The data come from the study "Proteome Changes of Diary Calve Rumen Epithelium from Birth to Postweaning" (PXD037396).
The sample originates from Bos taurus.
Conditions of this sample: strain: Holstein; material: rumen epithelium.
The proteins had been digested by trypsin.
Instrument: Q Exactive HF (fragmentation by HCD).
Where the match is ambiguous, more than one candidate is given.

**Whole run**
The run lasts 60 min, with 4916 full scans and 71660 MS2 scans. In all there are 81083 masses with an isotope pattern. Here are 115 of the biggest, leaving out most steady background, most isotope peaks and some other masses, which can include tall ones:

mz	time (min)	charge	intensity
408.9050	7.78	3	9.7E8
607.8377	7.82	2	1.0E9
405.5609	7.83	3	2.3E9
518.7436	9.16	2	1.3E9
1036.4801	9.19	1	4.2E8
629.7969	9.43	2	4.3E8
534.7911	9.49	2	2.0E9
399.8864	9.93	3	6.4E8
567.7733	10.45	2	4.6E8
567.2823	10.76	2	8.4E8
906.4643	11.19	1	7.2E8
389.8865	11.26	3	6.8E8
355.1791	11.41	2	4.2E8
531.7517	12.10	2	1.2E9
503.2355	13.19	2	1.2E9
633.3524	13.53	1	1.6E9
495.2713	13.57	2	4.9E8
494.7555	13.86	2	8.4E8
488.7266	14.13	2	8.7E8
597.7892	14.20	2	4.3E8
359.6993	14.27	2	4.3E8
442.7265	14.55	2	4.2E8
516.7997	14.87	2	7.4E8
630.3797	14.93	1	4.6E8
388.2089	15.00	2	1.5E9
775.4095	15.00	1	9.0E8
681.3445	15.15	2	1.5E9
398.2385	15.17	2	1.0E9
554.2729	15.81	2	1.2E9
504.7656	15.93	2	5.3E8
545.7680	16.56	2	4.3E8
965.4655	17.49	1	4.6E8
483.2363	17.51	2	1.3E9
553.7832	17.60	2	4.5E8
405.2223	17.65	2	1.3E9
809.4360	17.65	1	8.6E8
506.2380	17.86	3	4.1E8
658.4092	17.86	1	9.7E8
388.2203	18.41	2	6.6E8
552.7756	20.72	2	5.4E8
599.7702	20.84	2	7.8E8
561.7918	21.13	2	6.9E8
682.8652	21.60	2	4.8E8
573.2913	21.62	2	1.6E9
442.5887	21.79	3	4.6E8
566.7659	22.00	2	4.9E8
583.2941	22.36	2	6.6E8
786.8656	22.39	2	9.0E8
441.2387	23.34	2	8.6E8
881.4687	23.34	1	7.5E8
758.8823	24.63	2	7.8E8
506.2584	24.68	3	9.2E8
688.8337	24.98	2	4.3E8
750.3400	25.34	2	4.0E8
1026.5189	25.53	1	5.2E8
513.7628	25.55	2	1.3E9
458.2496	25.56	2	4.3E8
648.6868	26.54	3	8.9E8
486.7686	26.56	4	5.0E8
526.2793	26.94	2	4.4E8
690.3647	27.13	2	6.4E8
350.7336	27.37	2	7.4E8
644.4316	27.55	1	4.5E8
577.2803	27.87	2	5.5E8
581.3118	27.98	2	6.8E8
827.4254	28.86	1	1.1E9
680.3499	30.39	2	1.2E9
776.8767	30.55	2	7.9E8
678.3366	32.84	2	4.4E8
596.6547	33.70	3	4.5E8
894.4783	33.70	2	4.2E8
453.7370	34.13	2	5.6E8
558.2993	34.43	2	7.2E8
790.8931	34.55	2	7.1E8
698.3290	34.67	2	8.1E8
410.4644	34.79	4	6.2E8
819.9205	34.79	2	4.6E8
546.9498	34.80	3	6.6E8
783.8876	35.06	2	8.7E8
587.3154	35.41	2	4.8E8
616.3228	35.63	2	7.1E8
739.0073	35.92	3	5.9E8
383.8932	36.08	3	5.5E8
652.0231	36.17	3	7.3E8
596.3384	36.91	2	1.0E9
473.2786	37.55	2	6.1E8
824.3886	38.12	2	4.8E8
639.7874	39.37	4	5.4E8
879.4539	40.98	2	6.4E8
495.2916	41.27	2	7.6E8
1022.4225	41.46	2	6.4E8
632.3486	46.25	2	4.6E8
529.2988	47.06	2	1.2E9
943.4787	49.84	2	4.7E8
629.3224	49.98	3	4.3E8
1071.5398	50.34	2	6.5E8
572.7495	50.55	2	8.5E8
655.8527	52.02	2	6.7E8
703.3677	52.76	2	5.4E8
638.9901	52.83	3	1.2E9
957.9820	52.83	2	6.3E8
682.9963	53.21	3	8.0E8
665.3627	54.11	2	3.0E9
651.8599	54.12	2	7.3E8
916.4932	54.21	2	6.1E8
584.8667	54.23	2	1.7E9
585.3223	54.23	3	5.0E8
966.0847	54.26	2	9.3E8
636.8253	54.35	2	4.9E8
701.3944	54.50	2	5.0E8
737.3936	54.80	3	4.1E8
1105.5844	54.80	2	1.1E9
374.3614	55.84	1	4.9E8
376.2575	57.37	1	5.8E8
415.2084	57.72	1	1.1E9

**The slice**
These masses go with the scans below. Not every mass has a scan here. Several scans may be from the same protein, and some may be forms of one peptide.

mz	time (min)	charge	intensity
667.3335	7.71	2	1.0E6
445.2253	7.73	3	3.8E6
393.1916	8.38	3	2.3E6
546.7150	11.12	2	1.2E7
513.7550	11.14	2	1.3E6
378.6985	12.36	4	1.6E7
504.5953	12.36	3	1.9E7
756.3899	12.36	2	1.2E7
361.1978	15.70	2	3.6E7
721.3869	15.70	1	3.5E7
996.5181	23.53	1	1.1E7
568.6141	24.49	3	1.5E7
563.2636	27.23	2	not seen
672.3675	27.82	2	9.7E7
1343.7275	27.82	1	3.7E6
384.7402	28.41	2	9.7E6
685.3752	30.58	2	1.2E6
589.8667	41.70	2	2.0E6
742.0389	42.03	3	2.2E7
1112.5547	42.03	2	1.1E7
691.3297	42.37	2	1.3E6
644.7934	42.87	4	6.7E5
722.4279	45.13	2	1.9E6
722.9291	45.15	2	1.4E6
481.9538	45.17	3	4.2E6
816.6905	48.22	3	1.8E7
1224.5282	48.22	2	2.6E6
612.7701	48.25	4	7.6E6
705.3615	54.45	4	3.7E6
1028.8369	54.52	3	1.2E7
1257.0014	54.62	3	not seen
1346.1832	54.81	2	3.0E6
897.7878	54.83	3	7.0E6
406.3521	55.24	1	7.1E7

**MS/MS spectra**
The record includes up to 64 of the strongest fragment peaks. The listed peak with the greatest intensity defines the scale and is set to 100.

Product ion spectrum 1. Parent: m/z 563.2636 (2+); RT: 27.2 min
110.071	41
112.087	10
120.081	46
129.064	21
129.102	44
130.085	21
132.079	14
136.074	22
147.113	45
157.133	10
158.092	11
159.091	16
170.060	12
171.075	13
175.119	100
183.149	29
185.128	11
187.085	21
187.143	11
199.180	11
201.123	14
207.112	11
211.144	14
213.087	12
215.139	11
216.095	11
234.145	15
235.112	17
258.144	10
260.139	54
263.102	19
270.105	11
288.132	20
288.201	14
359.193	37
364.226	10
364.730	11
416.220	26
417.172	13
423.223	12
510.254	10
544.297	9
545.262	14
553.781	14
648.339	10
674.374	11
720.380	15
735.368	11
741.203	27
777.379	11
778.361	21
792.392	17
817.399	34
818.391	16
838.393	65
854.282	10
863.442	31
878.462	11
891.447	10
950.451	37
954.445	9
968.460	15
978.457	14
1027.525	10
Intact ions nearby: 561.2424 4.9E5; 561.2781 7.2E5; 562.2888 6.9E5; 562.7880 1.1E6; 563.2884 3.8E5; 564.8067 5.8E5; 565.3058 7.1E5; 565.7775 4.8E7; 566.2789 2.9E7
Likeliest peptide: unknown

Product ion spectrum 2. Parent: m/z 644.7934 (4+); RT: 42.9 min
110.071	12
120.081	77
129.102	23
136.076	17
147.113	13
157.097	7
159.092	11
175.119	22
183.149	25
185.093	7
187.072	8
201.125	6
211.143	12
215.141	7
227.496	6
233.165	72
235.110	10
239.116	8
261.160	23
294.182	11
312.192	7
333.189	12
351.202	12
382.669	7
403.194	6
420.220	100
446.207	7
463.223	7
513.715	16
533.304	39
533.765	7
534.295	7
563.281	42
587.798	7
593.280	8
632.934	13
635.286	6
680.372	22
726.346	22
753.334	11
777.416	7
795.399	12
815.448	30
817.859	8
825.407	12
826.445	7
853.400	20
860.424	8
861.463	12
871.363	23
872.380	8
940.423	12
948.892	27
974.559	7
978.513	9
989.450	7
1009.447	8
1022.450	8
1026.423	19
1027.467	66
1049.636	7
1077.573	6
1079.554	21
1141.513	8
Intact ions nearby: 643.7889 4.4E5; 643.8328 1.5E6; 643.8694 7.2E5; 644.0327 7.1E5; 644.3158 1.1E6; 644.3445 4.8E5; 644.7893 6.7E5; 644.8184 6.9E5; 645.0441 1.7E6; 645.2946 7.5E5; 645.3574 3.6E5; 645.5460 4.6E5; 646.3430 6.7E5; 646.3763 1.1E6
Likeliest peptide: KAMDFYDPERHDEFDFISGTR
Estimated confidence: secure
From: 3'-phosphoadenosine 5'-phosphosulfate synthase 2 (PAPSS2, Q0VC88)
Fragment ions: 110.071: immonium H | 120.081: immonium F | 136.076: immonium Y | 175.119: y1 | 201.125: internal-IS | 233.165: internal-FI-CO | 261.160: internal-FI | 333.189: y3 | 403.194: y4-NH3 | 420.220: y4 | 446.207: b4 | 463.223: y8-NH3 2+ | 533.304: y5 | 593.280: b5 | 632.934: b15 3+ | 635.286: internal-PERHD | 680.372: y6 | 753.334: b12 2+ | 795.399: y7 | 853.400: y14 2+ | 871.363: b7 | 948.892: b15 2+

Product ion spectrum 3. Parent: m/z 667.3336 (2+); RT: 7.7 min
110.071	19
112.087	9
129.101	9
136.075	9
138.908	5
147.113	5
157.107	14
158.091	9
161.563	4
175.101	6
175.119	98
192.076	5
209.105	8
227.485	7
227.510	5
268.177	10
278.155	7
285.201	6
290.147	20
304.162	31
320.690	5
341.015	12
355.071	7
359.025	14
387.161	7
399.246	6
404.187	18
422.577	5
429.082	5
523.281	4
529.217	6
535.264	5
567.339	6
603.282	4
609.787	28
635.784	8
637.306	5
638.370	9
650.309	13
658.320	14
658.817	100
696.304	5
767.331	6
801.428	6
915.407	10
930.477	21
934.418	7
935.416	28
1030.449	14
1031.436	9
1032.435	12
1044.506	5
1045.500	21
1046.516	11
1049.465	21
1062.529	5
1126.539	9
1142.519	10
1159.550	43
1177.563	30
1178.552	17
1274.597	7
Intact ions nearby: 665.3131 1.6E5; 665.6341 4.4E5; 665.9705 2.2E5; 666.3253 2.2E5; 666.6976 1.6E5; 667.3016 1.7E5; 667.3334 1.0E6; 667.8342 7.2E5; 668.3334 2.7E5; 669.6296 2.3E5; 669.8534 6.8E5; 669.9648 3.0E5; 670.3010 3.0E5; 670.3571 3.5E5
Likeliest peptide: RKNPAAYENDR
Estimated confidence: secure
From: Cytochrome b-c1 complex subunit 8 (UQCRQ, P13271)
Fragment ions: 112.087: immonium R-NH3 | 136.075: immonium Y | 157.107: y1-H2O | 158.091: y1-NH3 | 175.119: y1 | 268.177: b2-NH3 | 285.201: b2 | 290.147: y2 | 387.161: y3-NH3 | 399.246: b3 | 404.187: y3 | 567.339: b5 | 638.370: b6 | 658.320: precursor-H2O 2+ | 658.817: precursor-NH3 2+ | 696.304: y5 | 767.331: y6 | 801.428: b7 | 930.477: b8 | 935.416: y8 | 1031.436: y9-H2O | 1032.435: y9-NH3 | 1044.506: b9 | 1049.465: y9 | 1142.519: b10-NH3 | 1159.550: b10 | 1177.563: y10

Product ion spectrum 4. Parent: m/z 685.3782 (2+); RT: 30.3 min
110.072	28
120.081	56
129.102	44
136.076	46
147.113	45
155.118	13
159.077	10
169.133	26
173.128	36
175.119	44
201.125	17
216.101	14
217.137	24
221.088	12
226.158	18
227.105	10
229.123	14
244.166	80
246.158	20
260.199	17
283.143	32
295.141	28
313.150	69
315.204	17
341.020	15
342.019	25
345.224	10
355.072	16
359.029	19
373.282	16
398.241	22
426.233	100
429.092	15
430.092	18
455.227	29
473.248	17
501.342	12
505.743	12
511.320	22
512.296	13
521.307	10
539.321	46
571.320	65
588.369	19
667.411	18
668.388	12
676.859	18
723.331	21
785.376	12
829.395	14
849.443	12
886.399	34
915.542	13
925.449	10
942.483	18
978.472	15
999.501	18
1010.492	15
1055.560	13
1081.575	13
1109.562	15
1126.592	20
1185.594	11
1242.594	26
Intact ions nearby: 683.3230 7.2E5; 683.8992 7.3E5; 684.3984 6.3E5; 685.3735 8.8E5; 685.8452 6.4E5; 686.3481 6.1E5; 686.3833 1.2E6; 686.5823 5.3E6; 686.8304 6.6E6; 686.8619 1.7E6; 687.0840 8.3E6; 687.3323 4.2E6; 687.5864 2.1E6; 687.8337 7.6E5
Likeliest peptide: not identified

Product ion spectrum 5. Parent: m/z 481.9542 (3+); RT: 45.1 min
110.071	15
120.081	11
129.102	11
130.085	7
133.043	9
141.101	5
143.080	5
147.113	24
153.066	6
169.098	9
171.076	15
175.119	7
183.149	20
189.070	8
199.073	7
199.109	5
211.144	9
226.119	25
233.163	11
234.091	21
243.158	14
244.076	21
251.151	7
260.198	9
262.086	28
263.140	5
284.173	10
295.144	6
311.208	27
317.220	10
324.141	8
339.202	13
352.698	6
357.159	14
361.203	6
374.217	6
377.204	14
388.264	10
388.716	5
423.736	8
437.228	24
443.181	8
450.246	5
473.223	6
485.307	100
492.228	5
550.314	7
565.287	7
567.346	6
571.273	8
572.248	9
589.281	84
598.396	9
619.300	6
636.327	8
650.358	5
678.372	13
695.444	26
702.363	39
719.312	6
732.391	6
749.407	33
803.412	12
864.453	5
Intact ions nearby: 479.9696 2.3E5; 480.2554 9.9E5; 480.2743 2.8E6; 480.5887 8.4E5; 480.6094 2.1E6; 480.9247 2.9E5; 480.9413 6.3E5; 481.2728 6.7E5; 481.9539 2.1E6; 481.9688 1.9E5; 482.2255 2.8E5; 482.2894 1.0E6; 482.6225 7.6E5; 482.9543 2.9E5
Likeliest peptide: LWHLQAPLPAGIK
Estimated confidence: secure
From: Sulfite oxidase, mitochondrial (SUOX, Q3MHX0)
Fragment ions: 110.071: immonium H | 129.102: y1-H2O | 130.085: y1-NH3 | 147.113: y1 | 226.119: internal-PAG | 243.158: y5 2+ | 260.198: y2 | 317.220: y3 | 339.202: internal-LPAG | 423.736: b7 2+ | 437.228: b3 | 450.246: internal-HLQA | 485.307: y5 | 550.314: b4 | 565.287: internal-WHLQ | 598.396: y6 | 678.372: b5 | 695.444: y7 | 732.391: b6-NH3 | 749.407: b6

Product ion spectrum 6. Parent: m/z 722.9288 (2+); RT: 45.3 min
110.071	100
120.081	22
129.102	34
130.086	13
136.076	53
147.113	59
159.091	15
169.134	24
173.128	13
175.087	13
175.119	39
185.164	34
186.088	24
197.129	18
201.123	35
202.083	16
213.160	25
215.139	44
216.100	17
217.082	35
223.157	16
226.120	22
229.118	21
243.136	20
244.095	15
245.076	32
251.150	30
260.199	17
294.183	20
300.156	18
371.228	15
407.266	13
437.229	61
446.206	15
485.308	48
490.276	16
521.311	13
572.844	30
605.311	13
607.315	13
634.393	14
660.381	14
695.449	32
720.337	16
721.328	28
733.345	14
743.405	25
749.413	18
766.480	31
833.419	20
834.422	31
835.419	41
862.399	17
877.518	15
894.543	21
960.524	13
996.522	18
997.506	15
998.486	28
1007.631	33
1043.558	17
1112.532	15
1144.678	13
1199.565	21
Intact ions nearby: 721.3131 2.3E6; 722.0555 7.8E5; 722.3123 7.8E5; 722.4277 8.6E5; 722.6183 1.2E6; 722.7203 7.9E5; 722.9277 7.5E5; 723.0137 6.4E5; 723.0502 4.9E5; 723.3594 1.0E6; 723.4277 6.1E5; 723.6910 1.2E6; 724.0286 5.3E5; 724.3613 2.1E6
Likeliest peptide: LWHLQAPLPAGIK as its M+1 isotope
Estimated confidence: secure
From: Sulfite oxidase, mitochondrial (SUOX, Q3MHX0)
Fragment ions: 110.071: immonium H | 129.102: y1-H2O | 130.086: y1-NH3 | 147.113: y1 | 159.091: immonium W | 226.120: internal-PAG | 260.199: y2 | 371.228: y4-NH3 | 437.229: b3 | 485.308: y5 | 572.844: y11 2+ | 695.449: y7 | 749.413: b6 | 766.480: y8 | 877.518: y9-NH3 | 894.543: y9 | 1007.631: y10 | 1144.678: y11

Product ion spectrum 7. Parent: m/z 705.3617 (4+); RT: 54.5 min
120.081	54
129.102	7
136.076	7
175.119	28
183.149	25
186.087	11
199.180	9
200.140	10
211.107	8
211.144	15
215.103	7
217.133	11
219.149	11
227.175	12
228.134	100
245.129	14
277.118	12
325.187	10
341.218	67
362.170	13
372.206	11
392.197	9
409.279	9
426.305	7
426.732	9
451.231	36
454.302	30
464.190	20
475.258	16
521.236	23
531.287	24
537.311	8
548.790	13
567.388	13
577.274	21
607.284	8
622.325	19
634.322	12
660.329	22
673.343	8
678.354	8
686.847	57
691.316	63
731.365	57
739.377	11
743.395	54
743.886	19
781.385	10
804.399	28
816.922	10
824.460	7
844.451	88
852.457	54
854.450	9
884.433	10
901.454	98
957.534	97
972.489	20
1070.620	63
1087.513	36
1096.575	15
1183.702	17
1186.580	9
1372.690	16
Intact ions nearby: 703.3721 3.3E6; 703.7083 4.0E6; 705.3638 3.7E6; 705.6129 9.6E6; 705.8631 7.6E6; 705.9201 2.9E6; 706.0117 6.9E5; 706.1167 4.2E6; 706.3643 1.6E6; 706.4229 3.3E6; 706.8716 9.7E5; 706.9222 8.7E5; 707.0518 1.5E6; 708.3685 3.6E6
Likeliest peptide: KIHESSGLPFFEIFVDAPLNIC(+57.02)ER
Estimated confidence: secure
From: 3'-phosphoadenosine 5'-phosphosulfate synthase 2 (PAPSS2, Q0VC88)
Fragment ions: 120.081: immonium F | 175.119: y1 | 183.149: internal-LP-CO | 211.144: internal-LP | 215.103: internal-VD | 217.133: internal-PF-CO | 245.129: internal-PF | 277.118: internal-FE | 325.187: internal-PLN | 362.170: internal-FVD | 392.197: internal-PFF | 426.732: b8 2+ | 451.231: y7 2+ | 464.190: y3 | 475.258: b9 2+ | 521.236: internal-PFFE | 548.790: b10 2+ | 577.274: y4 | 622.325: b11 2+ | 634.322: internal-PFFEI | 686.847: b12 2+ | 691.316: y5 | 739.377: b7 | 743.395: b13 2+ | 781.385: internal-PFFEIF | 804.399: y6 | 816.922: b14 2+ | 824.460: a8 | 852.457: b8 | 884.433: y7-NH3 | 901.454: y7 | 972.489: y8 | 1087.513: y9 | 1096.575: b10 | 1186.580: y10 | 1372.690: b12
Probable second peptide in the scan: LNIIIIAEGAIDR [z=2] - 228.134: b2 | 341.218: b3 | 454.302: b4 | 531.287: y5 | 567.388: b5 | 660.329: y6 | 731.365: y7 | 844.451: y8 | 957.534: y9 | 1070.620: y10 | 1183.702: y11

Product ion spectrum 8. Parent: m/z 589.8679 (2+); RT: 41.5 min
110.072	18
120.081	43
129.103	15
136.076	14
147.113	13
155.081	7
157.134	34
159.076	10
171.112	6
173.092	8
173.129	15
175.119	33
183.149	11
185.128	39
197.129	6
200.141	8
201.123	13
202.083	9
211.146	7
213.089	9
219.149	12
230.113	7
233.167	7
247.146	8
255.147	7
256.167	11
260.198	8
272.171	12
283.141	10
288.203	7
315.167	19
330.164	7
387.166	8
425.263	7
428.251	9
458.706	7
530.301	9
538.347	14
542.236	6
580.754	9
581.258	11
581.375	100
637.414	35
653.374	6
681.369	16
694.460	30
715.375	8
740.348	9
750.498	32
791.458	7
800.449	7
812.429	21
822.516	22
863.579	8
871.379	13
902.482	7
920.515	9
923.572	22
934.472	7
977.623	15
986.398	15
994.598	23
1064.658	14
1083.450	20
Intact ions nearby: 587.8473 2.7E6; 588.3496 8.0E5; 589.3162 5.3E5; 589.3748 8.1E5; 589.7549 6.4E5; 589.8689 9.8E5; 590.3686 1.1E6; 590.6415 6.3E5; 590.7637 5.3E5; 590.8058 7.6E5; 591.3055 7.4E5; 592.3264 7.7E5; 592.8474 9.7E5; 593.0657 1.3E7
Likeliest peptide: ALATQLPVLPR
Estimated confidence: secure
From: Oxaloacetate tautomerase FAHD2B, mitochondrial (FAHD2B, Q2KIB0) (or a close relative)
Fragment ions: 157.134: a2 | 175.119: y1 | 185.128: b2 | 255.147: y2-NH3 | 256.167: b3 | 272.171: y2 | 581.375: y5 | 694.460: y6 | 822.516: y7 | 923.572: y8 | 994.598: y9

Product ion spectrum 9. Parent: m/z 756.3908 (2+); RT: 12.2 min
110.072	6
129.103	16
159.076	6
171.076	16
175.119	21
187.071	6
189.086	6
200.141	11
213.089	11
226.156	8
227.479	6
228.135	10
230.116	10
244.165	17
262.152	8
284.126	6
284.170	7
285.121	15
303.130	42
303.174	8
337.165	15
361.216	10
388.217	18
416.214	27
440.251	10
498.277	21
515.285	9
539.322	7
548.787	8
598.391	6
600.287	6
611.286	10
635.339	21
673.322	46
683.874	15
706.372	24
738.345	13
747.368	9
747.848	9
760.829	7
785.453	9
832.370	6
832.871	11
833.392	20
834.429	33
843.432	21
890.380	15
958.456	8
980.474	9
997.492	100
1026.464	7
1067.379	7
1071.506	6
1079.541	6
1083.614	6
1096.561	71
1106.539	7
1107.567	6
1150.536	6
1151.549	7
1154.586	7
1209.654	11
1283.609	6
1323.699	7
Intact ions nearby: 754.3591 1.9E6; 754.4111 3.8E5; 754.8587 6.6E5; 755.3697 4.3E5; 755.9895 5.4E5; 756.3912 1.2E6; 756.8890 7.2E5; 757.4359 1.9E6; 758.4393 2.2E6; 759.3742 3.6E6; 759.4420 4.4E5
Likeliest peptide: STNIVYQAHHVSR
Estimated confidence: secure
From: 3'-phosphoadenosine 5'-phosphosulfate synthase 2 (PAPSS2, Q0VC88)
Fragment ions: 110.072: immonium H | 171.076: b2-H2O | 175.119: y1 | 189.086: b2 | 200.141: internal-NI-CO | 228.135: internal-NI | 262.152: y2 | 285.121: b3-H2O | 303.130: b3 | 361.216: y3 | 388.217: a4 | 416.214: b4 | 498.277: y4 | 515.285: b5 | 548.787: y9 2+ | 635.339: y5 | 706.372: y6 | 834.429: y7 | 980.474: y8-NH3 | 997.492: y8 | 1079.541: y9-NH3 | 1096.561: y9 | 1151.549: b10 | 1209.654: y10 | 1323.699: y11

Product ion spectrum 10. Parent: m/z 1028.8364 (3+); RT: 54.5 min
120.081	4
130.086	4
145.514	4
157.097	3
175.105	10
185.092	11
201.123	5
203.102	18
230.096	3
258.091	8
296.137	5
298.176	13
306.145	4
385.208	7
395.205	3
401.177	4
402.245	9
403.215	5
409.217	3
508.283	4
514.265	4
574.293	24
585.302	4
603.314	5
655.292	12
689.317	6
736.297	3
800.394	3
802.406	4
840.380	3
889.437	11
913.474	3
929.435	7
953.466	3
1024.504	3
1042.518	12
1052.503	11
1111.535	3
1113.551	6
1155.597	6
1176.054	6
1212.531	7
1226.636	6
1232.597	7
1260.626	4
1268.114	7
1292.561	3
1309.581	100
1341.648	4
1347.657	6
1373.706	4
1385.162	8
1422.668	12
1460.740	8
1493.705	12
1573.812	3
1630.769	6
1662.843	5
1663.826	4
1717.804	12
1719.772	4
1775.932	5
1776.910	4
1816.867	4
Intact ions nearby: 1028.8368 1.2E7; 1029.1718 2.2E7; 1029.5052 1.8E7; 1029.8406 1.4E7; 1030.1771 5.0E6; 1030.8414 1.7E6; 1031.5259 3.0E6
Likeliest peptide: TTISFALEEYLVSHAIPC(+57.02)YSLDGDNIR
Estimated confidence: secure
From: 3'-phosphoadenosine 5'-phosphosulfate synthase 2 (PAPSS2, Q0VC88)
Fragment ions: 120.081: immonium F | 185.092: b2-H2O | 201.123: internal-IS | 203.102: b2 | 230.096: internal-PC(+57.02)-CO | 258.091: internal-PC(+57.02) | 296.137: internal-SHA | 298.176: b3-H2O | 306.145: internal-SFA | 385.208: b4-H2O | 395.205: internal-VSHA | 402.245: y3 | 403.215: b4 | 409.217: internal-SHAI | 574.293: y5 | 603.314: b6-H2O | 655.292: y11 2+ | 689.317: y6 | 736.297: internal-PC(+57.02)YSLD | 802.406: y7 | 889.437: y8 | 1052.503: y9 | 1111.535: y19 2+ | 1176.054: y20 2+ | 1212.531: y10 | 1232.597: y21 2+ | 1268.114: y22 2+ | 1292.561: y11-NH3 | 1309.581: y11 | 1341.648: y23 2+ | 1385.162: y24 2+ | 1422.668: y12 | 1493.705: y13 | 1630.769: y14 | 1662.843: b15 | 1717.804: y15 | 1775.932: b16 | 1816.867: y16

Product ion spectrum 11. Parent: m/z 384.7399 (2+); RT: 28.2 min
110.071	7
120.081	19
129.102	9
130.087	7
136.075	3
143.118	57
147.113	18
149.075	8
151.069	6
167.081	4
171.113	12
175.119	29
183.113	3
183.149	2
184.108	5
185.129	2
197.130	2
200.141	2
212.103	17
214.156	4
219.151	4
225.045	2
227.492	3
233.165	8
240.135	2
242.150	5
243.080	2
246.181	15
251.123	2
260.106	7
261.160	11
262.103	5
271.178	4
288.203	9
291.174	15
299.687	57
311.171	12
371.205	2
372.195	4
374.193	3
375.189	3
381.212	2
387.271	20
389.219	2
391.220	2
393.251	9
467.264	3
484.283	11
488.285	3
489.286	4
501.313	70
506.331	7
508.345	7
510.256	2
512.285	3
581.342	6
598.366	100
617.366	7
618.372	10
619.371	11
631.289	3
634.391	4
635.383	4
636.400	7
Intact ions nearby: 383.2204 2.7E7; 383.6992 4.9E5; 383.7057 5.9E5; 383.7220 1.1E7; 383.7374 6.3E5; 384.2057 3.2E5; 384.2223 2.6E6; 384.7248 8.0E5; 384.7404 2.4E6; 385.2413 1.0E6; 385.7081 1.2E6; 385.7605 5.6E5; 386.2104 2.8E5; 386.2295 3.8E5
Likeliest peptide: GIPNVLR
Estimated confidence: favoured
From: Cytochrome b-c1 complex subunit 8 (UQCRQ, P13271), if the peptide is right
Fragment ions: 143.118: a2 | 171.113: b2 | 175.119: y1 | 184.108: internal-PN-CO | 212.103: internal-PN | 271.178: y2-NH3 | 288.203: y2 | 291.174: y5-NH3 2+ | 299.687: y5 2+ | 311.171: internal-PNV | 387.271: y3 | 484.283: y4-NH3 | 501.313: y4 | 581.342: y5-NH3 | 598.366: y5

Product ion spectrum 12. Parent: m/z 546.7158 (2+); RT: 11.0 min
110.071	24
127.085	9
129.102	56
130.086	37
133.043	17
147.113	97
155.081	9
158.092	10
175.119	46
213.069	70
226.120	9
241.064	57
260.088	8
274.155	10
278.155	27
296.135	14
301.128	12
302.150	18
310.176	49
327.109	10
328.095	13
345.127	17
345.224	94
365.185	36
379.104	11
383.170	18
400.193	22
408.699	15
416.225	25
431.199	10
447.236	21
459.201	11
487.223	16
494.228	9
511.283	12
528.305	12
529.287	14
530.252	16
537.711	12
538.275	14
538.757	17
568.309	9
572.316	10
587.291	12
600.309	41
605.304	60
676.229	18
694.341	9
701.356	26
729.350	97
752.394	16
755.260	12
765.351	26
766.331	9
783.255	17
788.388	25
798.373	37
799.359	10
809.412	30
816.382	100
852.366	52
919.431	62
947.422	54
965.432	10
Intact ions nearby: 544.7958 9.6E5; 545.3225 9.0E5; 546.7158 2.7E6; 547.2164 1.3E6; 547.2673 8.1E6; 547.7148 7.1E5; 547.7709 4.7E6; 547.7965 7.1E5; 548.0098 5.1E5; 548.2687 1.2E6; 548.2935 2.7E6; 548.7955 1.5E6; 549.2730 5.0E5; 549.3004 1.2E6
Likeliest peptide: C(+39.99)PSC(+57.02)GTHYK
Estimated confidence: favoured
From: Cytochrome c oxidase subunit 5B, mitochondrial (COX5B, P00428), if the peptide is right
Fragment ions: 110.071: immonium H | 129.102: y1-H2O | 130.086: y1-NH3 | 133.043: immonium C(cam) | 147.113: y1 | 213.069: a2 | 241.064: b2 | 296.135: internal-GTH | 310.176: y2 | 328.095: b3 | 383.170: y6 2+ | 447.236: y3 | 459.201: internal-GTHY | 537.711: precursor-H2O 2+ | 587.291: y5-H2O | 605.304: y5 | 755.260: a7 | 783.255: b7 | 852.366: y7

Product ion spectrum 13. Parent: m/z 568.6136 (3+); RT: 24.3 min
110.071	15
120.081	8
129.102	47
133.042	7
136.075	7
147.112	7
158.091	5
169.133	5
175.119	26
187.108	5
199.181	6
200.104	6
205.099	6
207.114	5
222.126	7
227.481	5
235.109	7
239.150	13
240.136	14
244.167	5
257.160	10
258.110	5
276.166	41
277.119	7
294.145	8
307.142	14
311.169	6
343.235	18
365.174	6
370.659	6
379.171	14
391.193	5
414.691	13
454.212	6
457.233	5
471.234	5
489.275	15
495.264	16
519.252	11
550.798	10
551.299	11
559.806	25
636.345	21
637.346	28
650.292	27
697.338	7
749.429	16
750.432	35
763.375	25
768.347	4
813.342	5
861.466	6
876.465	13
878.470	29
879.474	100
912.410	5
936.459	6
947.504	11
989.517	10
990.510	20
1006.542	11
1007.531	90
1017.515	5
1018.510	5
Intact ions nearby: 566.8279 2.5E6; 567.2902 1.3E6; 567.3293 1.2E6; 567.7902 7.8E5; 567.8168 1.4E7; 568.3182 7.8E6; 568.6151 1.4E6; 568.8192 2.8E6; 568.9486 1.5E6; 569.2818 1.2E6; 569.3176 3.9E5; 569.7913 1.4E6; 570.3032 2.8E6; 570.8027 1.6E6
Likeliest peptide: NPVHN(+0.98)GHALLMQDTR
Estimated confidence: probable
From: 3'-phosphoadenosine 5'-phosphosulfate synthase 2 (PAPSS2, Q0VC88)
Fragment ions: 110.071: immonium H | 158.091: y1-NH3 | 175.119: y1 | 276.166: y2 | 294.145: b3-NH3 | 311.169: b3 | 370.659: b7-NH3 2+ | 379.171: b7 2+ | 391.193: y3 | 414.691: b8 2+ | 471.234: b9 2+ | 519.252: y4 | 650.292: y5 | 697.338: y12 2+ | 763.375: y6 | 876.465: y7 | 947.504: y8

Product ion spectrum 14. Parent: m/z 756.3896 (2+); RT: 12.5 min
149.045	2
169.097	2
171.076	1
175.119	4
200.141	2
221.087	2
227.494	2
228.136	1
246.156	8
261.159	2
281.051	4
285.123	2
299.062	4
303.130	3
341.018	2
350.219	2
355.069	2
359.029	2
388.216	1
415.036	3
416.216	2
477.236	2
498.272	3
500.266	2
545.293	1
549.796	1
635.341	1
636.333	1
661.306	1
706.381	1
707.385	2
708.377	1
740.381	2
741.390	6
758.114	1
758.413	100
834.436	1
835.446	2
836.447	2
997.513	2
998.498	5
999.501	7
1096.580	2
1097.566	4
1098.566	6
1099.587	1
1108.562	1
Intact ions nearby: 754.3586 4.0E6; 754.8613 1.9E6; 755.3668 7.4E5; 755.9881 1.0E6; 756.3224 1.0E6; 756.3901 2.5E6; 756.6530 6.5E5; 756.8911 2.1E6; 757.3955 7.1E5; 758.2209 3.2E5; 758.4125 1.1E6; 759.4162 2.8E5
The same precursor as scan 9 and at about the same time. The peaks in common include that scan's b4, y1, y4, y5, y6, y7, y8 and y9.
Likeliest peptide: STNIVYQAHHVSR
Estimated confidence: probable
From: 3'-phosphoadenosine 5'-phosphosulfate synthase 2 (PAPSS2, Q0VC88)
Fragment ions: 171.076: b2-H2O | 175.119: y1 | 285.123: b3-H2O | 303.130: b3 | 416.216: b4 | 498.272: y4 | 635.341: y5 | 706.381: y6 | 834.436: y7 | 997.513: y8 | 1096.580: y9

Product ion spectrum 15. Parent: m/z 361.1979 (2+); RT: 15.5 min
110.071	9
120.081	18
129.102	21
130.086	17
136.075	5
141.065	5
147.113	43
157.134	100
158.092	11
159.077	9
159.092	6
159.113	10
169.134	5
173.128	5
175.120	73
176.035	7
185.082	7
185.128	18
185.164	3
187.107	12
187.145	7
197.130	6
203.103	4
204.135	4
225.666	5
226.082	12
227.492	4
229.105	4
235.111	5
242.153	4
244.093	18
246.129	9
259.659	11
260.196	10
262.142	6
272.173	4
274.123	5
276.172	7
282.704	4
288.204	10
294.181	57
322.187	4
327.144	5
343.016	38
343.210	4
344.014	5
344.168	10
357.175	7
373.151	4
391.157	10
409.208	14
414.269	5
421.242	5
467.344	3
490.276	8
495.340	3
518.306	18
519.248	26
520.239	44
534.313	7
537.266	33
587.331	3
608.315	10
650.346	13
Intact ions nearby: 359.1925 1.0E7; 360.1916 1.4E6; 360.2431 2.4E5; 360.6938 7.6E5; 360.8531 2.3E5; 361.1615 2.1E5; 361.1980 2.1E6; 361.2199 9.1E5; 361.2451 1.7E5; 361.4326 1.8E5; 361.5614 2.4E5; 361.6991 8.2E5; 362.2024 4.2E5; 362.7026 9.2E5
Likeliest peptide: ALGDAFK
Estimated confidence: secure
From: Coiled-coil domain containing 71 like (CCDC71L, A0A3Q1MRE2)
Fragment ions: 120.081: immonium F | 129.102: y1-H2O | 130.086: y1-NH3 | 147.113: y1 | 157.134: a2 | 185.128: b2 | 242.153: b3 | 244.093: internal-GDA | 276.172: y2-H2O | 294.181: y2 | 357.175: b4 | 520.239: y5-NH3 | 537.266: y5 | 650.346: y6

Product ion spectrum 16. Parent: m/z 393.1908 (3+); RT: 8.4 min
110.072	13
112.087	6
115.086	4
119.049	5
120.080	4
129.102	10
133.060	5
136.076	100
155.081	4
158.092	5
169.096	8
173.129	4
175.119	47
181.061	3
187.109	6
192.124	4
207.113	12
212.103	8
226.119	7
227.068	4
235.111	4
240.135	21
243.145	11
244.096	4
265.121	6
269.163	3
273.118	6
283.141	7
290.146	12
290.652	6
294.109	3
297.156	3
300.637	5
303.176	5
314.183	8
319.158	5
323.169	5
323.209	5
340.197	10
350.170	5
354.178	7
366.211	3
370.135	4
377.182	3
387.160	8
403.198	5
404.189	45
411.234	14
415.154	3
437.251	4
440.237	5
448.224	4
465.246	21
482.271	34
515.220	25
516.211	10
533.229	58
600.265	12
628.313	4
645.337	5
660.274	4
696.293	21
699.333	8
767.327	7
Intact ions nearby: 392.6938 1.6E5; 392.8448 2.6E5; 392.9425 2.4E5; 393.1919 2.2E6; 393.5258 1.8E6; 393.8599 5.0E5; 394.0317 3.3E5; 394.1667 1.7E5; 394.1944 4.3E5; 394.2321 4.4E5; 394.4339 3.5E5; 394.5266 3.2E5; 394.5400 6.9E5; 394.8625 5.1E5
Against scan 3, the neutral mass is about 156.10 Da lighter. The peaks in common include that scan's y1, y2, y3, y5 and y6. Shifted by that mass: that scan's b3 to 243.145 (b2 here), b5 to 411.234 (b4 here), b6 to 482.271 (b5 here), b7 to 645.337 (b6 here).
Likeliest peptide: KNPAAYENDR
Estimated confidence: secure
From: Cytochrome b-c1 complex subunit 8 (UQCRQ, P13271)
Fragment ions: 112.087: immonium R-NH3 | 136.076: immonium Y | 158.092: y1-NH3 | 169.096: internal-PA | 175.119: y1 | 212.103: internal-NP | 226.119: b2-NH3 | 240.135: internal-PAA | 243.145: b2 | 273.118: y2-NH3 | 283.141: internal-NPA | 290.146: y2 | 323.169: b6 2+ | 340.197: b3 | 354.178: internal-NPAA | 387.160: y3-NH3 | 403.198: internal-PAAY | 404.189: y3 | 411.234: b4 | 465.246: b5-NH3 | 482.271: b5 | 515.220: y4-H2O | 533.229: y4 | 628.313: b6-NH3 | 645.337: b6 | 696.293: y5 | 767.327: y6

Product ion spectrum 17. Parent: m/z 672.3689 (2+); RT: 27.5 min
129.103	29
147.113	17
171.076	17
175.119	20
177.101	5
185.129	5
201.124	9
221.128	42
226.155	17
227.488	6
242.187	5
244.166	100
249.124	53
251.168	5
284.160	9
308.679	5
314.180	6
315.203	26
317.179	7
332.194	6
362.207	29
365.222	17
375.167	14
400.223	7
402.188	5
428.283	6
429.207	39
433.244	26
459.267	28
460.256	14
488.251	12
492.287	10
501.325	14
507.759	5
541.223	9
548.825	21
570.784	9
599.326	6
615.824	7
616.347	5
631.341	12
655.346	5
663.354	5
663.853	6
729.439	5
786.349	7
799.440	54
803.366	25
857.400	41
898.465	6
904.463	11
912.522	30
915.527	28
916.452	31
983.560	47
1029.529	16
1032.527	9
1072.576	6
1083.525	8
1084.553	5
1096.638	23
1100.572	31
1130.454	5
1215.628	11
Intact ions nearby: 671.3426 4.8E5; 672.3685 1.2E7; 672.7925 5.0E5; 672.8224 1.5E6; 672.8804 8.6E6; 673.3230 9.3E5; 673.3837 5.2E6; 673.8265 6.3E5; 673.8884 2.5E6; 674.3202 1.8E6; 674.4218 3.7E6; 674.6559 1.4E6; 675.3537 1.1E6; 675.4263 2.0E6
Likeliest peptide: KGQDPYNILAPK
Estimated confidence: secure
From: Cytochrome c oxidase subunit 5B, mitochondrial (COX5B, P00428)
Fragment ions: 129.103: y1-H2O | 147.113: y1 | 226.155: y2-H2O | 244.166: y2 | 314.180: b3 | 315.203: y3 | 375.167: internal-PYN | 402.188: b7 2+ | 428.283: y4 | 429.207: b4 | 488.251: internal-PYNI | 599.326: b11 2+ | 663.354: precursor-H2O 2+ | 663.853: precursor-NH3 2+ | 786.349: b7-NH3 | 803.366: b7 | 915.527: y8 | 916.452: b8 | 1029.529: b9 | 1072.576: a10 | 1083.525: b10-NH3 | 1100.572: b10 | 1215.628: y11

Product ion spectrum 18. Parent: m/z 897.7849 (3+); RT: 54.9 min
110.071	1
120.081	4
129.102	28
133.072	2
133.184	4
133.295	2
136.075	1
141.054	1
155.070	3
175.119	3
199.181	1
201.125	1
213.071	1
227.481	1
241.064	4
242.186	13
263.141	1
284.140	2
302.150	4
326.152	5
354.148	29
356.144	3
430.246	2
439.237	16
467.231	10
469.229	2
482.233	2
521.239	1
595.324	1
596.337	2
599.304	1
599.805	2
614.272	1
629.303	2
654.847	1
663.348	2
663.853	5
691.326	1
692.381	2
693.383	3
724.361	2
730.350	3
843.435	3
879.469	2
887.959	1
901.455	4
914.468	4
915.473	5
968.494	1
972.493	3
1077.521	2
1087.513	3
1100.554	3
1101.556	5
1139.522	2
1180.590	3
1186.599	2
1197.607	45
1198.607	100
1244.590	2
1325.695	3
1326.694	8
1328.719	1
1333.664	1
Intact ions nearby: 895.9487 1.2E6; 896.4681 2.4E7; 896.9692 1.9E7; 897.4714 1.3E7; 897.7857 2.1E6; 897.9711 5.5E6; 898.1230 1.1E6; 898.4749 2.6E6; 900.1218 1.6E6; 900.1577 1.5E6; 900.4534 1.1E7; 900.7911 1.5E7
Likeliest peptide: IHESSGLPFFEIFVDAPLNIC(+57.02)ER as its M+1 isotope
Estimated confidence: probable
From: 3'-phosphoadenosine 5'-phosphosulfate synthase 2 (PAPSS2, Q0VC88)
Fragment ions: 110.071: immonium H | 120.081: immonium F | 175.119: y1 | 467.231: b4 | 691.326: y5 | 724.361: b7 | 901.455: y7 | 968.494: b9 | 972.493: y8 | 1087.513: y9 | 1186.599: y10 | 1244.590: b11 | 1333.664: y11

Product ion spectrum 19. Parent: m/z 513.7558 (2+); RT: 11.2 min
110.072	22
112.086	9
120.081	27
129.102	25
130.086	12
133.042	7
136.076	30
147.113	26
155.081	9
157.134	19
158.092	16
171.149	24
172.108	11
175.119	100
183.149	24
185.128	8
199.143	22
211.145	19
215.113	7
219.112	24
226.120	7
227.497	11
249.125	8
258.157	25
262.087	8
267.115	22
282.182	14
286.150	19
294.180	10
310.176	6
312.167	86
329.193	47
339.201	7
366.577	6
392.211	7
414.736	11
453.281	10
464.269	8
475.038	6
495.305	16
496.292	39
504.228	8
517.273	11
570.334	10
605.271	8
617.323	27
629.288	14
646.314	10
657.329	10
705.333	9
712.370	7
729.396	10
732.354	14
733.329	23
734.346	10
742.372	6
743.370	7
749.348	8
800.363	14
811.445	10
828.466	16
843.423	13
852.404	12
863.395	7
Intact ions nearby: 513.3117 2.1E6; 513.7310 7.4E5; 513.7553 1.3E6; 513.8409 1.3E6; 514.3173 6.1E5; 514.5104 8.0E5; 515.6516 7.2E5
Likeliest peptide: unidentified

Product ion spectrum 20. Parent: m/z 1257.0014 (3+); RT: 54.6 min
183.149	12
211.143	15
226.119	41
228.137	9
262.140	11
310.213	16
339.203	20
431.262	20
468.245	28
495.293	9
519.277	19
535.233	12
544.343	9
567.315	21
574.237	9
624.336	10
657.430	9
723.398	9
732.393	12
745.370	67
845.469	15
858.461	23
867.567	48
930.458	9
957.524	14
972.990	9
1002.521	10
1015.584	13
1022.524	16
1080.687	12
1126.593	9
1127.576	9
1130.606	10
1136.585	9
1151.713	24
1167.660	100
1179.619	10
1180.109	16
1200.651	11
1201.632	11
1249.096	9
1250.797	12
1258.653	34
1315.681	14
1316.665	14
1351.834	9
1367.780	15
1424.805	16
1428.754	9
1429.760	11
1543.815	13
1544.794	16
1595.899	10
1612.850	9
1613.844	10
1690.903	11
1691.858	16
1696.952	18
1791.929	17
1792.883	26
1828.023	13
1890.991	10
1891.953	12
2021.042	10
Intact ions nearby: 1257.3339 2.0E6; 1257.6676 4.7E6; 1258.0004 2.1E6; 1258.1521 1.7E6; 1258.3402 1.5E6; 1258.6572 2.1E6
Likeliest peptide: EKEYLQVVHFGTLIDDGVINMSIPIVLPISADDK
Estimated confidence: probable
From: 3'-phosphoadenosine 5'-phosphosulfate synthase 2 (PAPSS2, Q0VC88)
Fragment ions: 262.140: y2 | 310.213: internal-PIV | 535.233: y5 | 745.370: y7 | 858.461: y8 | 957.524: y9 | 972.990: b17 2+ | 1022.524: b18 2+ | 1126.593: b9 | 1127.576: b20-NH3 2+ | 1167.660: y11 | 1367.780: y13 | 1544.794: b13 | 1612.850: y15 | 1613.844: y15 13C

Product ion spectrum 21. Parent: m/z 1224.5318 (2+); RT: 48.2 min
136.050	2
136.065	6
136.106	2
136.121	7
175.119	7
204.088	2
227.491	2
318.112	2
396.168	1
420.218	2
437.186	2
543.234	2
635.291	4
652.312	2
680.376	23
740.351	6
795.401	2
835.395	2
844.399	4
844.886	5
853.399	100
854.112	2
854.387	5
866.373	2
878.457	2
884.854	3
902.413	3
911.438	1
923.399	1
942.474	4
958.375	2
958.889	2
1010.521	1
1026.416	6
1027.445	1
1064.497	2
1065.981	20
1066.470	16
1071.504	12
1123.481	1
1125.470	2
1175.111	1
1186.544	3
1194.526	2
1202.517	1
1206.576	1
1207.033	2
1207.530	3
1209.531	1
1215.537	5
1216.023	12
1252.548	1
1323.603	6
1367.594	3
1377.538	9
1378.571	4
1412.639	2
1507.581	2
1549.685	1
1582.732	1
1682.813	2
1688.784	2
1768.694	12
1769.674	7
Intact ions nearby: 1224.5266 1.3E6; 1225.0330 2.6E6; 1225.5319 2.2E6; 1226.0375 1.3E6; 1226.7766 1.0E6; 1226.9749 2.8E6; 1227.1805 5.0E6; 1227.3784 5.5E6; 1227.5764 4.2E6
Relative to scan 2, this peptide measures about 128.10 Da lighter. Recurring here: scan 2's y1, y4, y6, y7 and y14 2+. Shifted by that mass, divided by the ion's charge: scan 2's b4 to 318.112 (b3 here), b15 2+ to 884.854 (b14 2+ here).
Likeliest peptide: AMDFYDPERHDEFDFISGTR
Estimated confidence: secure
From: 3'-phosphoadenosine 5'-phosphosulfate synthase 2 (PAPSS2, Q0VC88)
Fragment ions: 175.119: y1 | 318.112: b3 | 420.218: y4 | 635.291: internal-PERHD | 680.376: y6 | 740.351: y12 2+ | 795.401: y7 | 844.399: y14-H2O 2+ | 844.886: y14-NH3 2+ | 853.399: y14 2+ | 884.854: b14 2+ | 902.413: y15-NH3 2+ | 942.474: y8 | 958.375: b15 2+ | 1065.981: y17 2+ | 1071.504: y9 | 1123.481: y18 2+ | 1125.470: b9 | 1186.544: y10 | 1215.537: precursor-H2O 2+ | 1216.023: precursor-NH3 2+ | 1323.603: y11 | 1377.538: b11 | 1688.784: y14-NH3 | 1768.694: b14

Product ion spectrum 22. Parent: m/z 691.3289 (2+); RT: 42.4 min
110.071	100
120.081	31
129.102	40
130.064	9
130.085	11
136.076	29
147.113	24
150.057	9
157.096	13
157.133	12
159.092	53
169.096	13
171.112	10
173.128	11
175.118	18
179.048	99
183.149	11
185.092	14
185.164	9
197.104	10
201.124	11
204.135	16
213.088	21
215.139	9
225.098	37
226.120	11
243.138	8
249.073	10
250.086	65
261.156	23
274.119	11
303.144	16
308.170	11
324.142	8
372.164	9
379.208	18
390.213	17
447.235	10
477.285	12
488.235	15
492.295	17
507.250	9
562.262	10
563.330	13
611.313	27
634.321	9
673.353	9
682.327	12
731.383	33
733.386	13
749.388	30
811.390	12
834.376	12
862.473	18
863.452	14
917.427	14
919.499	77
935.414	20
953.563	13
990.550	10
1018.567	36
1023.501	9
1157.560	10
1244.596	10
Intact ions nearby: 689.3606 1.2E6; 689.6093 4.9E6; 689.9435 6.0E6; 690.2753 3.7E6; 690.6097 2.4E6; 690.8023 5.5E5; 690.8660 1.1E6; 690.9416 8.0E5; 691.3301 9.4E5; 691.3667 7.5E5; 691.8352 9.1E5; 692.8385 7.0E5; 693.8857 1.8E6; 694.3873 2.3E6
Likeliest peptide: HSFFSTIDWNK
Estimated confidence: secure
From: Ribosomal protein S6 kinase (RPS6KA3, A0A3Q1LHD8)
Fragment ions: 110.071: immonium H | 120.081: immonium F | 129.102: y1-H2O | 130.085: y1-NH3 | 147.113: y1 | 159.092: immonium W | 197.104: a2 | 225.098: b2 | 261.156: y2 | 372.164: b3 | 447.235: y3 | 562.262: y4 | 682.327: precursor-H2O 2+ | 1157.560: y9 | 1244.596: y10

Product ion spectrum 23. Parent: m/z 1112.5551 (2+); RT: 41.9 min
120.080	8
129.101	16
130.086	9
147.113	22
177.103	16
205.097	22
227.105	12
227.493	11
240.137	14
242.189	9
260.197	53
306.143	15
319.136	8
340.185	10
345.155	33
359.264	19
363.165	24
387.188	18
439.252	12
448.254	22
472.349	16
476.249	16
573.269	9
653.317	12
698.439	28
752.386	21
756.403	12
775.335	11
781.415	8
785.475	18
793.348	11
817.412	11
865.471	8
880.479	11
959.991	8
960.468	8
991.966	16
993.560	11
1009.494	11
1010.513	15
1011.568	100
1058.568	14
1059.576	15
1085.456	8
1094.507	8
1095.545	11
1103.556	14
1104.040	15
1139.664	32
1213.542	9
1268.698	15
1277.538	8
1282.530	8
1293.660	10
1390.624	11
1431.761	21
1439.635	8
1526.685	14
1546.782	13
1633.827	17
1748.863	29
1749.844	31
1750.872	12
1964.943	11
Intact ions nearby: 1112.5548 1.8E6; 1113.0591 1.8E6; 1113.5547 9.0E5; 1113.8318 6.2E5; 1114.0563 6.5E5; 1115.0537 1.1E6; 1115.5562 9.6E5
Likeliest peptide: GFTGIDSDYEKPESPELVLK
Estimated confidence: secure
From: 3'-phosphoadenosine 5'-phosphosulfate synthase 2 (PAPSS2, Q0VC88)
Fragment ions: 120.080: immonium F | 129.101: y1-H2O | 130.086: y1-NH3 | 147.113: y1 | 177.103: a2 | 205.097: b2 | 227.105: internal-PE | 260.197: y2 | 306.143: b3 | 340.185: internal-PEL | 345.155: b4-H2O | 359.264: y3 | 363.165: b4 | 387.188: internal-TGID | 439.252: internal-PELV | 448.254: a5 | 472.349: y4 | 476.249: b5 | 573.269: b6-H2O | 653.317: internal-PESPEL | 698.439: y6 | 775.335: b8-H2O | 785.475: y7 | 793.348: b8 | 817.412: y14 2+ | 959.991: y17 2+ | 993.560: y9-H2O | 1010.513: y18 2+ | 1011.568: y9 | 1085.456: b10 | 1103.556: precursor-H2O 2+ | 1104.040: precursor-NH3 2+ | 1139.664: y10 | 1213.542: b11 | 1268.698: y11 | 1431.761: y12 | 1439.635: b13 | 1526.685: b14 | 1546.782: y13 | 1633.827: y14 | 1748.863: y15 | 1964.943: b18

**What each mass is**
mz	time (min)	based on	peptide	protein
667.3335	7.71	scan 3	RKNPAAYENDR	UQCRQ
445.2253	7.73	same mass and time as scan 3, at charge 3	RKNPAAYENDR	UQCRQ
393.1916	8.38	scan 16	KNPAAYENDR	UQCRQ
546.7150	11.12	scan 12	C(+39.99)PSC(+57.02)GTHYK (uncertain)	COX5B, if the peptide is right
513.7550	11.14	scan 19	unknown	-
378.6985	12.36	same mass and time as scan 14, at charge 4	STNIVYQAHHVSR	PAPSS2
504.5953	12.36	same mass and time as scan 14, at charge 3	STNIVYQAHHVSR	PAPSS2
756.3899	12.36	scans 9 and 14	STNIVYQAHHVSR	PAPSS2
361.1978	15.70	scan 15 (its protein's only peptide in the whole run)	ALGDAFK	CCDC71L (rests on one peptide)
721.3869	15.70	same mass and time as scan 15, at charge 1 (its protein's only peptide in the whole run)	ALGDAFK	CCDC71L (rests on one peptide)
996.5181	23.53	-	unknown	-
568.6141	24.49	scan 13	NPVHN(+0.98)GHALLMQDTR	PAPSS2
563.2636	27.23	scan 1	unknown	-
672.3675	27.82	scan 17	KGQDPYNILAPK	COX5B
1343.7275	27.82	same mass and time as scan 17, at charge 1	KGQDPYNILAPK	COX5B
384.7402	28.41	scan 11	GIPNVLR (uncertain)	UQCRQ, if the peptide is right
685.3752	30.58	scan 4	unknown	-
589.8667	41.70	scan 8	ALATQLPVLPR	FAHD2B (or a close relative)
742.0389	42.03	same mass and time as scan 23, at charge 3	GFTGIDSDYEKPESPELVLK	PAPSS2
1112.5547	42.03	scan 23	GFTGIDSDYEKPESPELVLK	PAPSS2
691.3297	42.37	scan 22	HSFFSTIDWNK	RPS6KA3
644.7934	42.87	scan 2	KAMDFYDPERHDEFDFISGTR	PAPSS2
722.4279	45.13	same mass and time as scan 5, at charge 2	LWHLQAPLPAGIK	SUOX
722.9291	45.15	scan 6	LWHLQAPLPAGIK as its M+1 isotope	SUOX
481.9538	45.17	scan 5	LWHLQAPLPAGIK	SUOX
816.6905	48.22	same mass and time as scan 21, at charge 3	AMDFYDPERHDEFDFISGTR	PAPSS2
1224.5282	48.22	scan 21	AMDFYDPERHDEFDFISGTR	PAPSS2
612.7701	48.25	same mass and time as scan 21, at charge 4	AMDFYDPERHDEFDFISGTR	PAPSS2
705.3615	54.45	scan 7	KIHESSGLPFFEIFVDAPLNIC(+57.02)ER	PAPSS2
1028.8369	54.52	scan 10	TTISFALEEYLVSHAIPC(+57.02)YSLDGDNIR	PAPSS2
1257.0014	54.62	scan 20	EKEYLQVVHFGTLIDDGVINMSIPIVLPISADDK	PAPSS2
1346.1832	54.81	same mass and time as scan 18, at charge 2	IHESSGLPFFEIFVDAPLNIC(+57.02)ER as its M+1 isotope	PAPSS2
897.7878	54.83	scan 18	IHESSGLPFFEIFVDAPLNIC(+57.02)ER as its M+1 isotope	PAPSS2
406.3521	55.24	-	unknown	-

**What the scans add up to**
- Scans 2, 7, 9, 10, 13, 14, 18, 20, 21 and 23: 9 peptides of 3'-phosphoadenosine 5'-phosphosulfate synthase 2 (PAPSS2, Q0VC88). These scans cover residues 15-27, 56-82, 134-157, 174-193, 274-307, 412-426 and 560-580 of its 615 residues.
- Scans 3 and 16: 2 peptides of Cytochrome b-c1 complex subunit 8 (UQCRQ, P13271). These scans cover residues 72-82 of its 82 residues. Scan 11 may belong here too.